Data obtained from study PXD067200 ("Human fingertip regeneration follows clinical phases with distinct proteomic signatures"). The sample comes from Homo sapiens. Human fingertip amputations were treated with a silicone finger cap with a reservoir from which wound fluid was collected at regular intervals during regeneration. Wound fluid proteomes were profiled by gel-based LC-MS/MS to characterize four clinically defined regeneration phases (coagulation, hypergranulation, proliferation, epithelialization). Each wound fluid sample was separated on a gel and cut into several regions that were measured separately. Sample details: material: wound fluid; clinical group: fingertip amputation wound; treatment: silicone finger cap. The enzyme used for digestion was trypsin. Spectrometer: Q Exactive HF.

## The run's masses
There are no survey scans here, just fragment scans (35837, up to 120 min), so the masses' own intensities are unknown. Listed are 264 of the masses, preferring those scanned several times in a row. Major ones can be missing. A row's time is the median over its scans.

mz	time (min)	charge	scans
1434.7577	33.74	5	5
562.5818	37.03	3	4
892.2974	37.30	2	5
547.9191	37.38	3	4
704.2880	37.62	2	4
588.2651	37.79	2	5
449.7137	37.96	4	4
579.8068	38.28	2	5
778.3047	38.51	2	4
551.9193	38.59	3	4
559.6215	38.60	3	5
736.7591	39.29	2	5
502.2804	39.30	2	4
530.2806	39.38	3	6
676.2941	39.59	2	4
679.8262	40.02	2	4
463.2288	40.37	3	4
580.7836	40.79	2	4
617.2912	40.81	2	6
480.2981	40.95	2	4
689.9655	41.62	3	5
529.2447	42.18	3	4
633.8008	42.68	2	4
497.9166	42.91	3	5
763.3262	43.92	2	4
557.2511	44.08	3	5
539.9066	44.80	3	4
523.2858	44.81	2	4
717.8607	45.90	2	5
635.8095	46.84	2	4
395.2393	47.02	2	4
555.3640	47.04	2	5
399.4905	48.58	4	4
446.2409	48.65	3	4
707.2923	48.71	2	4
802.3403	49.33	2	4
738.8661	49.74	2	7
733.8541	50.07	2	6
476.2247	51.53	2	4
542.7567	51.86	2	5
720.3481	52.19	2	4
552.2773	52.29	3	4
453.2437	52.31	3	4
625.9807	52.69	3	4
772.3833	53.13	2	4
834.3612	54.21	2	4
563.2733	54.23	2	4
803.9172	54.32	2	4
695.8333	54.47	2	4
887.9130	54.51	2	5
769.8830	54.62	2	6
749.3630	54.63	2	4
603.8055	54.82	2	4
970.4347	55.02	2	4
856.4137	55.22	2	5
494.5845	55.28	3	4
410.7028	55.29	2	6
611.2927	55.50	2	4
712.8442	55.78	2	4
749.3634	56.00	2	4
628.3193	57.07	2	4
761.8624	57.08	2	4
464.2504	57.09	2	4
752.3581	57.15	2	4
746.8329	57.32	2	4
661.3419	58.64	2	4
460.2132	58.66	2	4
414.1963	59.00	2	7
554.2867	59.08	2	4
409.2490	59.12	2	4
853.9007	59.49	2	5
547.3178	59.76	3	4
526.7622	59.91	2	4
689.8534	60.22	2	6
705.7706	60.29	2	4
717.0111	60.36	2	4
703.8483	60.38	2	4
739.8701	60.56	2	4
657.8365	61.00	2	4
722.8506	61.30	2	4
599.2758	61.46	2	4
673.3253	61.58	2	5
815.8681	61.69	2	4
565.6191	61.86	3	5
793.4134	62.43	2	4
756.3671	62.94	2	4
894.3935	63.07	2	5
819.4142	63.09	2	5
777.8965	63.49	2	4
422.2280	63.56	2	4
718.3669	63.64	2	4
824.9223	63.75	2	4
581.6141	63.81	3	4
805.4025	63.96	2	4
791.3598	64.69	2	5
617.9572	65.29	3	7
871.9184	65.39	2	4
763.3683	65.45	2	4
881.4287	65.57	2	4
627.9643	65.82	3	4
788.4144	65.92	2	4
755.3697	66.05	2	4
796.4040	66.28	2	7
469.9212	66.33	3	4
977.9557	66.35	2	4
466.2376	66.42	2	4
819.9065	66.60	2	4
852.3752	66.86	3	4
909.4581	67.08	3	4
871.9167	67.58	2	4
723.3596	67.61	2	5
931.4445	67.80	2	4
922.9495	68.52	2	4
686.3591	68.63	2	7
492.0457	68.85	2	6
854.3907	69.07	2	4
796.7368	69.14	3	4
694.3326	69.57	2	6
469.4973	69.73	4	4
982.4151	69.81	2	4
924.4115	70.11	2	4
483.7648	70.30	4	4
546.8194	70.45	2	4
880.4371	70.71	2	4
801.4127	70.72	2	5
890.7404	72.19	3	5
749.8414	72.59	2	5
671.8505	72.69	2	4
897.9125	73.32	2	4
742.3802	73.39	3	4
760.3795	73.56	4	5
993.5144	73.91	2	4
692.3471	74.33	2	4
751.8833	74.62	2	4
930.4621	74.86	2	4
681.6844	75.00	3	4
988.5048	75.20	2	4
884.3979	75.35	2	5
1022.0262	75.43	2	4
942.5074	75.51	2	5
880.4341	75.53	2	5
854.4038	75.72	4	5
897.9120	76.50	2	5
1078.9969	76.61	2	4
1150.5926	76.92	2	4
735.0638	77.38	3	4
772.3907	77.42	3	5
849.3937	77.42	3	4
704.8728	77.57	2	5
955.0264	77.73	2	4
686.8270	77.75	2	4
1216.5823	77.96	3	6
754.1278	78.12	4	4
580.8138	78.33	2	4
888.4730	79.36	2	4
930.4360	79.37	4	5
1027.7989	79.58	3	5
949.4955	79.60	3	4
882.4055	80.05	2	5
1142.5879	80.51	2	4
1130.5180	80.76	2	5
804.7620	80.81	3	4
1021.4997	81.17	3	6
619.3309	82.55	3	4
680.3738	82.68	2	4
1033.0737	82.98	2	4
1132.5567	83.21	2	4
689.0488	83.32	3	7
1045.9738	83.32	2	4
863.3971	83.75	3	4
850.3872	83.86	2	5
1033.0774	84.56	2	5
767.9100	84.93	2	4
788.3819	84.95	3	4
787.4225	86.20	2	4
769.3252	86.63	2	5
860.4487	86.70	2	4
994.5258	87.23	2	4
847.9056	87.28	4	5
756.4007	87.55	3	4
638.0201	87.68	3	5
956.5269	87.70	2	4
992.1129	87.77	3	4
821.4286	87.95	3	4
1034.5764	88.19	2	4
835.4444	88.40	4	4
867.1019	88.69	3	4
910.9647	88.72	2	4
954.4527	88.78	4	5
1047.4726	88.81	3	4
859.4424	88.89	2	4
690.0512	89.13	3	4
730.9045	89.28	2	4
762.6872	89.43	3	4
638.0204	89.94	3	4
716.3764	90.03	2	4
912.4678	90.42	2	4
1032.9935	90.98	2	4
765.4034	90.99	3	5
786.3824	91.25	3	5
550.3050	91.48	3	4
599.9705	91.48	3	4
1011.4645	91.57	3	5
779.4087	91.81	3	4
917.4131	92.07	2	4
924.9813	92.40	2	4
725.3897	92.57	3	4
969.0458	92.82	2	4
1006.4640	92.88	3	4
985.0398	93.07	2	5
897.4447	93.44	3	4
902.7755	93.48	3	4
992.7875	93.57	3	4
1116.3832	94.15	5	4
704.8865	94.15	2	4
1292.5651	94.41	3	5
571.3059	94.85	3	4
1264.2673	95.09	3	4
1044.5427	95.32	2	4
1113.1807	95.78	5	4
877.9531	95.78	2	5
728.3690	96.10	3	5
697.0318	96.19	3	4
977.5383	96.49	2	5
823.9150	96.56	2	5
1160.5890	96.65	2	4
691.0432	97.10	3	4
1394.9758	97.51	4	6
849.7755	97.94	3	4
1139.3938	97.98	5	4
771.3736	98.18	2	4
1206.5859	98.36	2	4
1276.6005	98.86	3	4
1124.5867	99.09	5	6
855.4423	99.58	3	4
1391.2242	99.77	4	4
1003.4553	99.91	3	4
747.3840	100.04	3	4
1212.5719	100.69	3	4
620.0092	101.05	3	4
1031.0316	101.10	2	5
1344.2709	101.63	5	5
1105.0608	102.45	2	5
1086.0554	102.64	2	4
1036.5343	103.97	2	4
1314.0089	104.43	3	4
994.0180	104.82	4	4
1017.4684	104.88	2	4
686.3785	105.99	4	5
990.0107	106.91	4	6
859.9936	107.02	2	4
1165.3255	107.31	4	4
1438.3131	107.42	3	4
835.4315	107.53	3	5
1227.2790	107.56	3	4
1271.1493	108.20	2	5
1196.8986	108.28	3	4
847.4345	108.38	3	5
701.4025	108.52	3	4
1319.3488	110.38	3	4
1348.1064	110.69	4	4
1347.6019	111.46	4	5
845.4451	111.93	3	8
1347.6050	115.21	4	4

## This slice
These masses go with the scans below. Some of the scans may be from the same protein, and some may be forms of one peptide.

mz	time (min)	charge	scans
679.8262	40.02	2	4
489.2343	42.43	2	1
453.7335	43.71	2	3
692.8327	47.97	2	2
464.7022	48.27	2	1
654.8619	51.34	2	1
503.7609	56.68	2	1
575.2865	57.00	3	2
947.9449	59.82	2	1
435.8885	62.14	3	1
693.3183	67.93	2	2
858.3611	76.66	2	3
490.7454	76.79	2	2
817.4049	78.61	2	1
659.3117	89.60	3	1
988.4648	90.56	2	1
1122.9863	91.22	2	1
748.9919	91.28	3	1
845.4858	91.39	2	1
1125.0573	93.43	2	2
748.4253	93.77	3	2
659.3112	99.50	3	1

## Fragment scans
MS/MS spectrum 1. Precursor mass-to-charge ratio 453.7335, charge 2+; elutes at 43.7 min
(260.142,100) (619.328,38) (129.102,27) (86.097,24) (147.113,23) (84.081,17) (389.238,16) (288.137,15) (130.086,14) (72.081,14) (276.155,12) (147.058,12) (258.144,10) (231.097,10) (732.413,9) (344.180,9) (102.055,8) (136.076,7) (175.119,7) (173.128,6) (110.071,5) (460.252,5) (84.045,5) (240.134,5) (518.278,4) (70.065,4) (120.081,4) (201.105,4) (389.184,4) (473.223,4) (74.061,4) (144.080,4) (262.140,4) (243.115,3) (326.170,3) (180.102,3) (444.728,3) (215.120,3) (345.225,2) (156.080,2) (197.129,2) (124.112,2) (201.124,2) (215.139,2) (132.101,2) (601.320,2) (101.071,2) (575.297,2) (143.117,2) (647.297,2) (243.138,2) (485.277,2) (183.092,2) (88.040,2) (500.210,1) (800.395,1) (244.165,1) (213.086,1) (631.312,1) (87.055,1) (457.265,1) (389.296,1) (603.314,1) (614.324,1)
Ions assigned:
* 147.113 = y1
* 276.155 = y2
* 389.238 = y3
* 518.278 = y4
* 260.142 = b2
* 389.184 = b3
* 631.312 = b5
* 129.102 = y1-18
* 130.086 = y1-17
* 258.144 = y2-18
* 243.115 = b2-17
* 603.314 = a5
* 444.728 = prec-18^2
* 84.045 = Imm-E-18
* 84.081 = Imm-K-17
* 86.097 = Imm-L/I
* 102.055 = Imm-E
Best candidate: KMEELEK
ID confidence: fairly confident, 95%

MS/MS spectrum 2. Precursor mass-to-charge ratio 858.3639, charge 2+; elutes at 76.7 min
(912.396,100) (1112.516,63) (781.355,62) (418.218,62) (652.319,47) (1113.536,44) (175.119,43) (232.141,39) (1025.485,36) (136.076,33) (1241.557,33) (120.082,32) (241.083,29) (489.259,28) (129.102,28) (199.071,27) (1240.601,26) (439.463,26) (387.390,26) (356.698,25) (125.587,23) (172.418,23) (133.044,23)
Ions assigned:
* 175.119 = y1
* 232.141 = y2
* 418.218 = y3
* 489.259 = y4
* 652.319 = y5
* 781.355 = y6
* 912.396 = y7
* 1025.485 = y8
* 1112.516 = y9
* 1240.601 = y10
* 241.083 = b2-18
* 133.044 = Imm-C(cam)
* 136.076 = Imm-Y
Best candidate: EEGC(cam)QSLMEYAWGR
ID confidence: confident, 99%

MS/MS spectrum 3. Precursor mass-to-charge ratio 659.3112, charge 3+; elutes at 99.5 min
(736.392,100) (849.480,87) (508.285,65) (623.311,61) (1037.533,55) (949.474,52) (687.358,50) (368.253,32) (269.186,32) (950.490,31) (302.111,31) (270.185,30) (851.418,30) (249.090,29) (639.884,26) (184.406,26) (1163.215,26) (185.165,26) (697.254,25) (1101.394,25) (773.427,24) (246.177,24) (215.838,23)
Ions assigned:
* 508.285 = y4
* 623.311 = y5
* 736.392 = y6
* 849.480 = y7
* 1037.533 = y9
* 249.090 = b2
Best candidate: M(ox)TELETAM(ox)GMIIDVFSR
ID confidence: fairly confident, 90%

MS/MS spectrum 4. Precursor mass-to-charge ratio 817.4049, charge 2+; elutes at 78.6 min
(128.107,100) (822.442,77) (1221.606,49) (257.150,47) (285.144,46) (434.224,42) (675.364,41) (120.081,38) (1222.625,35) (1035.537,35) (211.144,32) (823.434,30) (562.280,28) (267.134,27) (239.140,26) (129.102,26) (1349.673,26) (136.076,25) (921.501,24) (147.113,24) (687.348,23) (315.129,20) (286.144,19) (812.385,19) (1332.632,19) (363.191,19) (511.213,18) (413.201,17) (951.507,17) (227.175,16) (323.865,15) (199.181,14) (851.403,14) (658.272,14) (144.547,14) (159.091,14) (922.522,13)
Ions assigned:
* 147.113 = y1
* 363.191 = y3
* 434.224 = y4
* 562.280 = y5
* 675.364 = y6
* 822.442 = y7
* 921.501 = y8
* 1035.537 = y9
* 1221.606 = y11
* 1349.673 = y12
* 285.144 = b2
* 413.201 = b3
* 812.385 = b7
* 129.102 = y1-18
* 1332.632 = y12-17
* 267.134 = b2-18
* 128.107 = a1
* 257.150 = a2
* 315.129 = internal EQG
* 120.081 = Imm-F
Best candidate: (ac)-LEQGENVFLQATDK
ID confidence: leaning, 65%

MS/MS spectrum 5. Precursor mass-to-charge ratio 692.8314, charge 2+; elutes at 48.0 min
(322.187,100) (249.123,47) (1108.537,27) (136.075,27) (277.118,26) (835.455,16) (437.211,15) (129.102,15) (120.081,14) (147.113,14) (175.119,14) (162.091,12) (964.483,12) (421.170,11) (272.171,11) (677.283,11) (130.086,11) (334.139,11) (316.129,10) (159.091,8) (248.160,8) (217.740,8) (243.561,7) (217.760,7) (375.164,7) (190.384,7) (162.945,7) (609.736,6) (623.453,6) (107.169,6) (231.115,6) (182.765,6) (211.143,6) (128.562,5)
Ions assigned:
* 147.113 = y1
* 248.160 = y2
* 835.455 = y8
* 964.483 = y9
* 1108.537 = y11
* 277.118 = b2
* 334.139 = b3
* 421.170 = b4
* 129.102 = y1-18
* 130.086 = y1-17
* 316.129 = b3-18
* 162.091 = a1
* 249.123 = a2
* 136.075 = Imm-Y
Best candidate: (+26)-YSGSEGSTQTLTK
ID confidence: leaning, 80%

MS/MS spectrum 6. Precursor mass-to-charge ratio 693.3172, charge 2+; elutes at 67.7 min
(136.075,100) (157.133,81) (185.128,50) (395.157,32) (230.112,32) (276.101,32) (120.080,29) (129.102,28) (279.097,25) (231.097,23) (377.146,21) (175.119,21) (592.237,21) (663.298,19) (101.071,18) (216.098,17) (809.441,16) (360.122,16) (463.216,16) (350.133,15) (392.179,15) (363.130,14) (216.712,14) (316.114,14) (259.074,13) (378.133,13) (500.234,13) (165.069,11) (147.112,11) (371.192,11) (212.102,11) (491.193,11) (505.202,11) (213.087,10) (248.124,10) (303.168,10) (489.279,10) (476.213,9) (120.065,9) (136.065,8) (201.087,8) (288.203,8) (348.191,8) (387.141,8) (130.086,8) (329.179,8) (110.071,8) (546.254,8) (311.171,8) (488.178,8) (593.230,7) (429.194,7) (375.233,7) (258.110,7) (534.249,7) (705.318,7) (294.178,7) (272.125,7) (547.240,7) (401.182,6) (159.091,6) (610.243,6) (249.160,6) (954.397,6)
Ions assigned:
* 120.065 = y1
* 248.124 = y2
* 395.157 = y3
* 610.243 = y5
* 185.128 = b2
* 348.191 = b3
* 463.216 = b4
* 663.298 = b6
* 230.112 = y2-18
* 231.097 = y2-17
* 377.146 = y3-18
* 378.133 = y3-17
* 505.202 = y4-18
* 546.254 = y5-64
* 592.237 = y5-18
* 705.318 = y6-18
* 157.133 = a2
* 201.087 = internal AE
* 216.098 = internal SQ
* 276.101 = internal QM(ox)
* 279.097 = internal YD
* 311.171 = internal LSQ-18
* 316.114 = internal DAE
* 329.179 = internal LSQ
* 350.133 = internal YDA
* 363.130 = internal SQM(ox)
* 392.179 = internal LYD
* 429.194 = internal DAEL
* 491.193 = internal SQM(ox)Q
* 101.071 = Imm-Q
* 136.075 = Imm-Y
Best candidate: ALYDAELSQM(ox)QT
ID confidence: confident, 99%

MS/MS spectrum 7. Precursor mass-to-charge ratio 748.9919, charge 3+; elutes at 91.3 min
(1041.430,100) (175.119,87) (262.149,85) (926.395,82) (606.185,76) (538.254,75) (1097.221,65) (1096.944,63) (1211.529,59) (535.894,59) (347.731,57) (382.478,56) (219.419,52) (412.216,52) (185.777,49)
Ions assigned:
* 175.119 = y1
* 262.149 = y2
* 538.254 = y4
* 926.395 = y7
* 1041.430 = y8
* 1211.529 = y10
* 606.185 = b5
Best candidate: C(cam)SEDNPLFAGIDC(cam)EVFESR
ID confidence: fairly confident, 90%

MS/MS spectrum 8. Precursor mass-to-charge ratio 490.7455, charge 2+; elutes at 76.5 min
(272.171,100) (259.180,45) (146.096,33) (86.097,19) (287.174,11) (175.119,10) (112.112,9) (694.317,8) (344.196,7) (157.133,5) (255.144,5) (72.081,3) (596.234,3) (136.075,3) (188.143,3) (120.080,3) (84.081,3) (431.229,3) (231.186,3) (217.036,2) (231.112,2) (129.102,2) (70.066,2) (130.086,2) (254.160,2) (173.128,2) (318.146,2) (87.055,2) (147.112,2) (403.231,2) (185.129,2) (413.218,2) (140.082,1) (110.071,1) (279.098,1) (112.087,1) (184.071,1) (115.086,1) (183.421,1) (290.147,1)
Ions assigned:
* 175.119 = y1
* 272.171 = y2
* 694.317 = y6
* 287.174 = b2
* 344.196 = b3
* 431.229 = b4
* 254.160 = y2-18
* 255.144 = y2-17
* 413.218 = b4-18
* 112.112 = a1
* 259.180 = a2
* 403.231 = a4
* 279.098 = internal YD
* 70.066 = Imm-P
* 86.097 = Imm-L/I
* 112.087 = Imm-R-17
* 120.080 = Imm-F
* 136.075 = Imm-Y
Best candidate: (+26)-IFGSYDPR
ID confidence: fairly confident, 90%

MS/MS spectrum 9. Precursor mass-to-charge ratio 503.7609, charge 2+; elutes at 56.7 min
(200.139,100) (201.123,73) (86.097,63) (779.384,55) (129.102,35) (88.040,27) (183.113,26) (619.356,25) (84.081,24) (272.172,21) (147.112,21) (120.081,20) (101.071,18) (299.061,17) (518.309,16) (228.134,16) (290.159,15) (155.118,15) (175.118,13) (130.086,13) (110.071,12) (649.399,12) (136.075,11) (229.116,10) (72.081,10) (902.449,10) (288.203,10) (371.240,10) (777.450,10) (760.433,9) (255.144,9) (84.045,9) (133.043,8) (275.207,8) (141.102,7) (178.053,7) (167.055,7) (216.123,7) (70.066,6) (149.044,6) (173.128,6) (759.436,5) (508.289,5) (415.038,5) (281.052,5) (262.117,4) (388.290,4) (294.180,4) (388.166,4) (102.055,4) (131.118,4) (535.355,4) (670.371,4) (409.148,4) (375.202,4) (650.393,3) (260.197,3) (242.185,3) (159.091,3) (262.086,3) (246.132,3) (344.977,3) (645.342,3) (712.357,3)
Ions assigned:
* 175.118 = y1
* 272.172 = y2
* 371.240 = y3
* 518.309 = y4
* 619.356 = y5
* 779.384 = y6
* 228.134 = b2
* 388.166 = b3
* 255.144 = y2-17
* 200.139 = a2
* 262.086 = internal C(cam)T
* 70.066 = Imm-P
* 72.081 = Imm-V
* 86.097 = Imm-L/I
* 120.081 = Imm-F
* 133.043 = Imm-C(cam)
Best candidate: NIC(cam)TFVPR
ID confidence: confident, 99%

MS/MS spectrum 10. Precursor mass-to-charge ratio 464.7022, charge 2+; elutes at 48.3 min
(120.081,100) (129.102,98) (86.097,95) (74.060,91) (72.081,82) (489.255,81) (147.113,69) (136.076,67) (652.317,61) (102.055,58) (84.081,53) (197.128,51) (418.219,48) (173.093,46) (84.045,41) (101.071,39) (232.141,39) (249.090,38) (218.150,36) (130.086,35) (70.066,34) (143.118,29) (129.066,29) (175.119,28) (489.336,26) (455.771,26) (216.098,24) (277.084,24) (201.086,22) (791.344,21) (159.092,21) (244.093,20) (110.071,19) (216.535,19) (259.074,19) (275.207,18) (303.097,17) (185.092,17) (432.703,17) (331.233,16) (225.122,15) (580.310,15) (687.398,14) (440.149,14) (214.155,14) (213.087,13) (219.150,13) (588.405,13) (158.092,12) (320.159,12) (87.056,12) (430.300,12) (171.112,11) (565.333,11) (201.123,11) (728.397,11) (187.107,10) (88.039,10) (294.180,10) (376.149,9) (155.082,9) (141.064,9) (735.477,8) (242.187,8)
Relative to scan 2, this peptide measures about 787.32 Da lighter. Recurring here: that scan's y1, y2, y3, y4 and y5.
Ions assigned:
* 175.119 = y1
* 232.141 = y2
* 418.219 = y3
* 489.255 = y4
* 652.317 = y5
* 277.084 = b2
* 440.149 = b3
* 158.092 = y1-17
* 213.087 = b2-64
* 259.074 = b2-18
* 376.149 = b3-64
* 249.090 = a2
* 432.703 = prec-64^2
* 84.045 = Imm-E-18
* 102.055 = Imm-E
* 136.076 = Imm-Y
* 159.092 = Imm-W
Best candidate: M(ox)EYAWGR
ID confidence: confident, 99%

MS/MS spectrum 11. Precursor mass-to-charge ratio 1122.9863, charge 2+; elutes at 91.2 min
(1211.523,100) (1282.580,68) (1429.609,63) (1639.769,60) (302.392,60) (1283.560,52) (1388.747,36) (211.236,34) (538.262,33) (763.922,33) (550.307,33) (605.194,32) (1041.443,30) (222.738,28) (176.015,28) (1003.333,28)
Same neutral mass as scan 7, in a different charge state and at about the same time. Recurring here: that scan's y4, y8 and y10.
Ions assigned:
* 538.262 = y4
* 1041.443 = y8
* 1211.523 = y10
* 1282.580 = y11
* 1639.769 = y14
Best candidate: C(cam)SEDNPLFAGIDC(cam)EVFESR
ID confidence: fairly confident, 90%

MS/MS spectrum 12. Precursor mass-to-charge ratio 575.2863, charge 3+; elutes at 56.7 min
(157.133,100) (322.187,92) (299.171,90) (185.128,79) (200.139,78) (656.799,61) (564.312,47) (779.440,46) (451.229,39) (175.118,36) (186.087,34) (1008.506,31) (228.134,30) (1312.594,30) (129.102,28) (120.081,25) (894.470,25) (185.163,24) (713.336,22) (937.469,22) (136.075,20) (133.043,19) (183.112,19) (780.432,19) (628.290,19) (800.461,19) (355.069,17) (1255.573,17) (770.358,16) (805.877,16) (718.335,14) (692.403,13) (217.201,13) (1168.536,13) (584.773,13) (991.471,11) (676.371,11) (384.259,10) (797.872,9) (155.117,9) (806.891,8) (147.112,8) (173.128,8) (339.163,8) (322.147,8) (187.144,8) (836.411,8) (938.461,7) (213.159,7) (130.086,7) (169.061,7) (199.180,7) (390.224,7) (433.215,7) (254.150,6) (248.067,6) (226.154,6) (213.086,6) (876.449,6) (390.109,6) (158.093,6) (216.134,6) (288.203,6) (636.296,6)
Ions assigned:
* 175.118 = y1
* 322.187 = y2
* 451.229 = y3
* 564.312 = y4
* 692.403 = y5
* 779.440 = y6
* 390.224 = y6^2
* 894.470 = y7
* 1008.506 = y8
* 1168.536 = y9
* 584.773 = y9^2
* 1255.573 = y10
* 628.290 = y10^2
* 1312.594 = y11
* 656.799 = y11^2
* 713.336 = y12^2
* 770.358 = y13^2
* 805.877 = y14^2
* 185.128 = b2
* 299.171 = b3
* 158.093 = y1-17
* 433.215 = y3-18
* 876.449 = y7-18
* 991.471 = y8-17
* 157.133 = a2
* 186.087 = internal AN
* 200.139 = internal NL-28
* 216.134 = internal SK
* 228.134 = internal NL
* 390.109 = internal C(cam)ND
* 120.081 = Imm-F
* 133.043 = Imm-C(cam)
Best candidate: IANLGSC(cam)NDSKLEFR
ID confidence: confident, 99%

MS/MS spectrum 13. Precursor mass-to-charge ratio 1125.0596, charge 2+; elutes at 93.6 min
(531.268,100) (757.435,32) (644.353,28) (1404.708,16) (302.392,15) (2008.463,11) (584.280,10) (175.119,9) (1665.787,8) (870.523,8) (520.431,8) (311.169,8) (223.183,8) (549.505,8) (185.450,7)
Ions assigned:
* 175.119 = y1
* 531.268 = y4
* 644.353 = y5
* 757.435 = y6
* 870.523 = y7
* 1404.708 = y11
* 311.169 = b4
* 584.280 = b6
Best candidate: APAAC(cam)LNFNC(cam)M(ox)LILLPVC(cam)R
ID confidence: fairly confident, 90%

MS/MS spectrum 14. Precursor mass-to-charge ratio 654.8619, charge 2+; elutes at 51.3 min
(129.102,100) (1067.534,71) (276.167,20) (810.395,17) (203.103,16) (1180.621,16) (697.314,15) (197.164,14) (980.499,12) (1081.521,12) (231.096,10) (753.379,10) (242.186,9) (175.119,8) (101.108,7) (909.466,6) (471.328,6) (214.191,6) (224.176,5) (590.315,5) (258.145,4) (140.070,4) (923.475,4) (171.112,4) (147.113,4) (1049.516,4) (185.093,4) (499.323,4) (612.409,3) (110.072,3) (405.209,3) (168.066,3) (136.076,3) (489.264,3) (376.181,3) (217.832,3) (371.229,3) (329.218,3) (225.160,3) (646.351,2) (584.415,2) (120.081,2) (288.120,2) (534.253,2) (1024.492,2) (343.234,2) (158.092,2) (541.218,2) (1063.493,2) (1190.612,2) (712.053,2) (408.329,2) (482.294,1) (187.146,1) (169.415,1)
Ions assigned:
* 147.113 = y1
* 923.475 = y8
* 1180.621 = y10
* 258.145 = b2
* 129.102 = y1-18
* 242.186 = y2-18
* 371.229 = y3-17
* 101.108 = a1
* 646.351 = prec-17^2
* 120.081 = Imm-F
Best candidate: KEKN(deam)VSSFQLK
ID confidence: leaning, 65%
Alternative assignments: KEKNVSSFQ(deam)LK [doubtful, 10%]

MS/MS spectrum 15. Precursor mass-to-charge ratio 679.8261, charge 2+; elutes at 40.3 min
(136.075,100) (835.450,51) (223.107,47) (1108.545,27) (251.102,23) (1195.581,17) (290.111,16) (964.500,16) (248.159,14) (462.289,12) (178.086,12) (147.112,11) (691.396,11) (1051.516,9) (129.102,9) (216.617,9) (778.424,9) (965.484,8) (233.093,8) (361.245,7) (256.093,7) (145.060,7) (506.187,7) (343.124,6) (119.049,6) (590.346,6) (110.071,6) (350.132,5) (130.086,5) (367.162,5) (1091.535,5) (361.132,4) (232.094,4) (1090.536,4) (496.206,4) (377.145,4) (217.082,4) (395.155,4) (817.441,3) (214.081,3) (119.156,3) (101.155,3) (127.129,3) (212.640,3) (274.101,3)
Ions assigned:
* 147.112 = y1
* 248.159 = y2
* 361.245 = y3
* 462.289 = y4
* 590.346 = y5
* 691.396 = y6
* 778.424 = y7
* 835.450 = y8
* 964.500 = y9
* 1051.516 = y10
* 1108.545 = y11
* 1195.581 = y12
* 251.102 = b2
* 395.155 = b4
* 129.102 = y1-18
* 130.086 = y1-17
* 817.441 = y8-18
* 1090.536 = y11-18
* 233.093 = b2-18
* 290.111 = b3-18
* 377.145 = b4-18
* 506.187 = b5-18
* 223.107 = a2
* 367.162 = a4
* 145.060 = internal SG
* 214.081 = internal SGS-18
* 217.082 = internal SE
* 232.094 = internal SGS
* 256.093 = internal GSE-18
* 274.101 = internal GSE
* 361.132 = internal SGSE
* 136.075 = Imm-Y
* 1091.535 = y11-18 13C
Best candidate: YSGSEGSTQTLTK
ID confidence: confident, 99%

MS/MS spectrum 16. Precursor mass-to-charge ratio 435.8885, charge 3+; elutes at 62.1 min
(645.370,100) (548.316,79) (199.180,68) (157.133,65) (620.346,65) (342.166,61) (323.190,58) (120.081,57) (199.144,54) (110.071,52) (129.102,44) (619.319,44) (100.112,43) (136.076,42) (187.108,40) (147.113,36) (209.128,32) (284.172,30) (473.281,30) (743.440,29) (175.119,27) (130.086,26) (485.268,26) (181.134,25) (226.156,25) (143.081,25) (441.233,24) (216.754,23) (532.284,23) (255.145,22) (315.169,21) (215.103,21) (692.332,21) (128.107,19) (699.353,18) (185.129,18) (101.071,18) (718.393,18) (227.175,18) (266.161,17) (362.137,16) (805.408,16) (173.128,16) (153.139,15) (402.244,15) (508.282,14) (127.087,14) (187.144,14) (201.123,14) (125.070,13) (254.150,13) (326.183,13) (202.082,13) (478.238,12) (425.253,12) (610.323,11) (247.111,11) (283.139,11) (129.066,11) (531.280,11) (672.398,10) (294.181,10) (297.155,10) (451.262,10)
Ions assigned:
* 147.113 = y1
* 284.172 = y2
* 532.284 = y4
* 619.319 = y5
* 718.393 = y6
* 342.166 = b3
* 441.233 = b4
* 129.102 = y1-18
* 130.086 = y1-17
* 266.161 = y2-18
* 209.128 = b2-18
* 199.144 = a2
* 362.137 = internal DVM(ox)
* 110.071 = Imm-H
* 120.081 = Imm-F
Best candidate: (ac)-ALDVM(ox)VSTFHK
ID confidence: fairly confident, 85%

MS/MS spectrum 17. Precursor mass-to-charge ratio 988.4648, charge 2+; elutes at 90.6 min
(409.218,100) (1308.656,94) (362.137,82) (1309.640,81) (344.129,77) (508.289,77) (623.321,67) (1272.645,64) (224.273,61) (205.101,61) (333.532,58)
Ions assigned:
* 409.218 = y3
* 508.289 = y4
* 623.321 = y5
* 362.137 = b3
* 1308.656 = y12-64
* 344.129 = b3-18
* 205.101 = a2
Best candidate: MTELETAM(ox)GM(ox)IIDVFSR
ID confidence: fairly confident, 90%

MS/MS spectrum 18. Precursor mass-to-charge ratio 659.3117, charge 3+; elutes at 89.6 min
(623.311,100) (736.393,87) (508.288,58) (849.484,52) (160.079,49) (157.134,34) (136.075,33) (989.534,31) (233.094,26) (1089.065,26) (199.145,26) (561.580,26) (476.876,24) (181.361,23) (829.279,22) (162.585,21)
Same precursor as scan 3, but 10 min earlier. A modification may sit on another residue here, which would move the fragments between the two sites. Recurring here: that scan's y4, y5, y6 and y7.
Ions assigned:
* 508.288 = y4
* 623.311 = y5
* 736.393 = y6
* 849.484 = y7
* 233.094 = b2
* 989.534 = y9-64
Best candidate: MTELETAM(ox)GM(ox)IIDVFSR
ID confidence: leaning, 80%
Alternative assignments: M(ox)TELETAM(ox)GMIIDVFSR [doubtful, 5%]

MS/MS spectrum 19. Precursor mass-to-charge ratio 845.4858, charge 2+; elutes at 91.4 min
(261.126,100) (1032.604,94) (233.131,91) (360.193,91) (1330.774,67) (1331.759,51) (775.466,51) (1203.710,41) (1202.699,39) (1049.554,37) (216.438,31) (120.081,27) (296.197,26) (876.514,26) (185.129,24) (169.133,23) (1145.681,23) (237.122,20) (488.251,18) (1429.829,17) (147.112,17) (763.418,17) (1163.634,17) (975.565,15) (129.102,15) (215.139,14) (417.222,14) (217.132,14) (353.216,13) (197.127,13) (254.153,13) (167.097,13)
Ions assigned:
* 147.112 = y1
* 775.466 = y7
* 876.514 = y8
* 1032.604 = y10
* 1145.681 = y11
* 1202.699 = y12
* 1330.774 = y14
* 1429.829 = y15
* 261.126 = b2
* 360.193 = b3
* 488.251 = b5
* 129.102 = y1-18
* 197.127 = b2-64
* 296.197 = b3-64
* 353.216 = b4-64
* 233.131 = a2
* 120.081 = Imm-F
* 1203.710 = y12 13C
Best candidate: M(ox)LVGAGIGVTPFASILK
ID confidence: confident, 99%

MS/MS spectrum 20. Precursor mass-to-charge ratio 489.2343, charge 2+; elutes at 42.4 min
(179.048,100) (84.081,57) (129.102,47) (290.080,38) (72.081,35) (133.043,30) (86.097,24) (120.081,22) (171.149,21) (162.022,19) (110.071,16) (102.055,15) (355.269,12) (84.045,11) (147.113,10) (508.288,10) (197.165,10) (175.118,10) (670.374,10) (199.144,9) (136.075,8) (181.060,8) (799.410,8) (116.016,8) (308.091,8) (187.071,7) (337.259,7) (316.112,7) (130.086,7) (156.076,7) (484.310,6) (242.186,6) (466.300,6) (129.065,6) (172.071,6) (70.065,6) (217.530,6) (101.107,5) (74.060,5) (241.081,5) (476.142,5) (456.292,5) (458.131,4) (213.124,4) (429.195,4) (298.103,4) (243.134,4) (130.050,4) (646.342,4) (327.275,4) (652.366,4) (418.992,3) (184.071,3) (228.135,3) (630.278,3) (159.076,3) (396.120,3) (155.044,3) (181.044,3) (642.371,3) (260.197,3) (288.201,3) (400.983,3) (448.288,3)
Ions assigned:
* 179.048 = y1
* 308.091 = y2
* 242.186 = b2
* 355.269 = b3
* 484.310 = b4
* 670.374 = b6
* 799.410 = b7
* 290.080 = y2-18
* 476.142 = y4-18
* 337.259 = b3-18
* 466.300 = b4-18
* 652.366 = b6-18
* 101.107 = a1
* 327.275 = a3
* 298.103 = internal EGE-18
* 316.112 = internal EGE
* 429.195 = internal LEGE
* 84.045 = Imm-E-18
* 84.081 = Imm-K-17
* 86.097 = Imm-L/I
* 102.055 = Imm-E
* 133.043 = Imm-C(cam)
Best candidate: KLLEGEEC(cam)
ID confidence: confident, 98%

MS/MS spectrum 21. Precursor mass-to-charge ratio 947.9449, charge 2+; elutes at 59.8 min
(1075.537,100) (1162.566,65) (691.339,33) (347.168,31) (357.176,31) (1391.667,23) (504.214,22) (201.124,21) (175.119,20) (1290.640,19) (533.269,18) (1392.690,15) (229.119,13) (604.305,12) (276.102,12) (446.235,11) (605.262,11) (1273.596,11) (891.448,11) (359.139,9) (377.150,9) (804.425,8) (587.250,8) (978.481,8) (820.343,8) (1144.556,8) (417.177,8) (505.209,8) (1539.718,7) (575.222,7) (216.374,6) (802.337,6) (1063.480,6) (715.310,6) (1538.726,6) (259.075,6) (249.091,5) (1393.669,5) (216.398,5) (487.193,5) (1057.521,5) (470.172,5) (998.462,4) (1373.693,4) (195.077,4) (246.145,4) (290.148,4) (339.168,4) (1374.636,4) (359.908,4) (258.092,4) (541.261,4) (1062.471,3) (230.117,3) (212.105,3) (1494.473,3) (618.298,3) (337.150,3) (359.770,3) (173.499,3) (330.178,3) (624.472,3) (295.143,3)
Ions assigned:
* 175.119 = y1
* 290.148 = y2
* 347.168 = y3
* 446.235 = y4
* 533.269 = y5
* 604.305 = y6
* 691.339 = y7
* 804.425 = y8
* 891.448 = y9
* 978.481 = y10
* 1075.537 = y11
* 1162.566 = y12
* 1290.640 = y13
* 1391.667 = y14
* 1538.726 = y15
* 229.119 = b2
* 357.176 = b3
* 504.214 = b4
* 605.262 = b5
* 820.343 = b7
* 1057.521 = y11-18
* 1144.556 = y12-18
* 1374.636 = y14-17
* 339.168 = b3-18
* 487.193 = b4-17
* 541.261 = b5-64
* 587.250 = b5-18
* 715.310 = b6-18
* 802.337 = b7-18
* 1273.596 = b12-18
* 201.124 = a2
* 249.091 = internal M(ox)T
* 276.102 = internal QM(ox)
* 359.139 = internal QM(ox)T-18
* 377.150 = internal QM(ox)T
* 505.209 = internal QM(ox)TQ
* 1539.718 = y15 13C
Best candidate: DIQM(ox)TQSPSSLSASVGDR
ID confidence: confident, 99%

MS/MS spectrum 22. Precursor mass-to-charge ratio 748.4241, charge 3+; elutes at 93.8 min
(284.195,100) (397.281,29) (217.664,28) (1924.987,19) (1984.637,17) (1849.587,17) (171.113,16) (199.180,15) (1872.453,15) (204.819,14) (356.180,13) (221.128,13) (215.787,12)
Ions assigned: nothing assigned
Best candidate: no reliable match

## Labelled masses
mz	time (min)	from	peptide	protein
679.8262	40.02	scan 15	YSGSEGSTQTLTK	S100P
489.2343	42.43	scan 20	KLLEGEEC(cam)	KRT6A (or a close relative)
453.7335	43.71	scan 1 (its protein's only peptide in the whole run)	KMEELEK	POLR3G (rests on one peptide)
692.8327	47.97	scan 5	(+26)-YSGSEGSTQTLTK (uncertain)	S100P, if the peptide is right
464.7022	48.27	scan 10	M(ox)EYAWGR	PERP
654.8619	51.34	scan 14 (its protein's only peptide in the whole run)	KEKN(deam)VSSFQLK (uncertain)	SMARCA1, if the peptide is right (rests on one peptide)
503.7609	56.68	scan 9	NIC(cam)TFVPR	PRTN3
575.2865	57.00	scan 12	IANLGSC(cam)NDSKLEFR	S100A14
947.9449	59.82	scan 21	DIQM(ox)TQSPSSLSASVGDR	IGKV1-27 (or a close relative)
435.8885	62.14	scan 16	(ac)-ALDVM(ox)VSTFHK	S100A4
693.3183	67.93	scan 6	ALYDAELSQM(ox)QT	KRT6A (or a close relative)
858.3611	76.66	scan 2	EEGC(cam)QSLMEYAWGR	PERP
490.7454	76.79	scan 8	(+26)-IFGSYDPR	CTSG
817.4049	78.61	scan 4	(ac)-LEQGENVFLQATDK (uncertain)	C1QB, if the peptide is right
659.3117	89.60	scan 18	MTELETAM(ox)GM(ox)IIDVFSR (site uncertain)	S100P
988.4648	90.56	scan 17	MTELETAM(ox)GM(ox)IIDVFSR	S100P
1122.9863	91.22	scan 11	C(cam)SEDNPLFAGIDC(cam)EVFESR	ATP2A3
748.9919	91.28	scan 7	C(cam)SEDNPLFAGIDC(cam)EVFESR	ATP2A3
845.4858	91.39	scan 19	M(ox)LVGAGIGVTPFASILK	CYBB
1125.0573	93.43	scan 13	APAAC(cam)LNFNC(cam)M(ox)LILLPVC(cam)R	CYBB
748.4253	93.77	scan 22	not assigned	-
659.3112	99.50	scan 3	M(ox)TELETAM(ox)GMIIDVFSR	S100P

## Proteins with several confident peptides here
- Scans 2 and 10: 2 peptides of p53 apoptosis effector related to PMP-22 (PERP, Q96FX8). These scans cover residues 62-75 of its 193 residues.
- Scans 3, 15, 17 and 18: 2 peptides of Protein S100-P (S100P, P25815). These scans cover residues 1-30 of its 95 residues. Scan 5 may belong here too.
- Scans 6 and 20: 2 peptides of Keratin, type II cytoskeletal 6A (KRT6A, P02538). These scans cover residues 300-311 and 467-474 of its 564 residues. Each could also come from a close relative.
- Scans 13 and 19: 2 peptides of NADPH oxidase 2 (CYBB, P04839). These scans cover residues 55-73 and 405-421 of its 570 residues.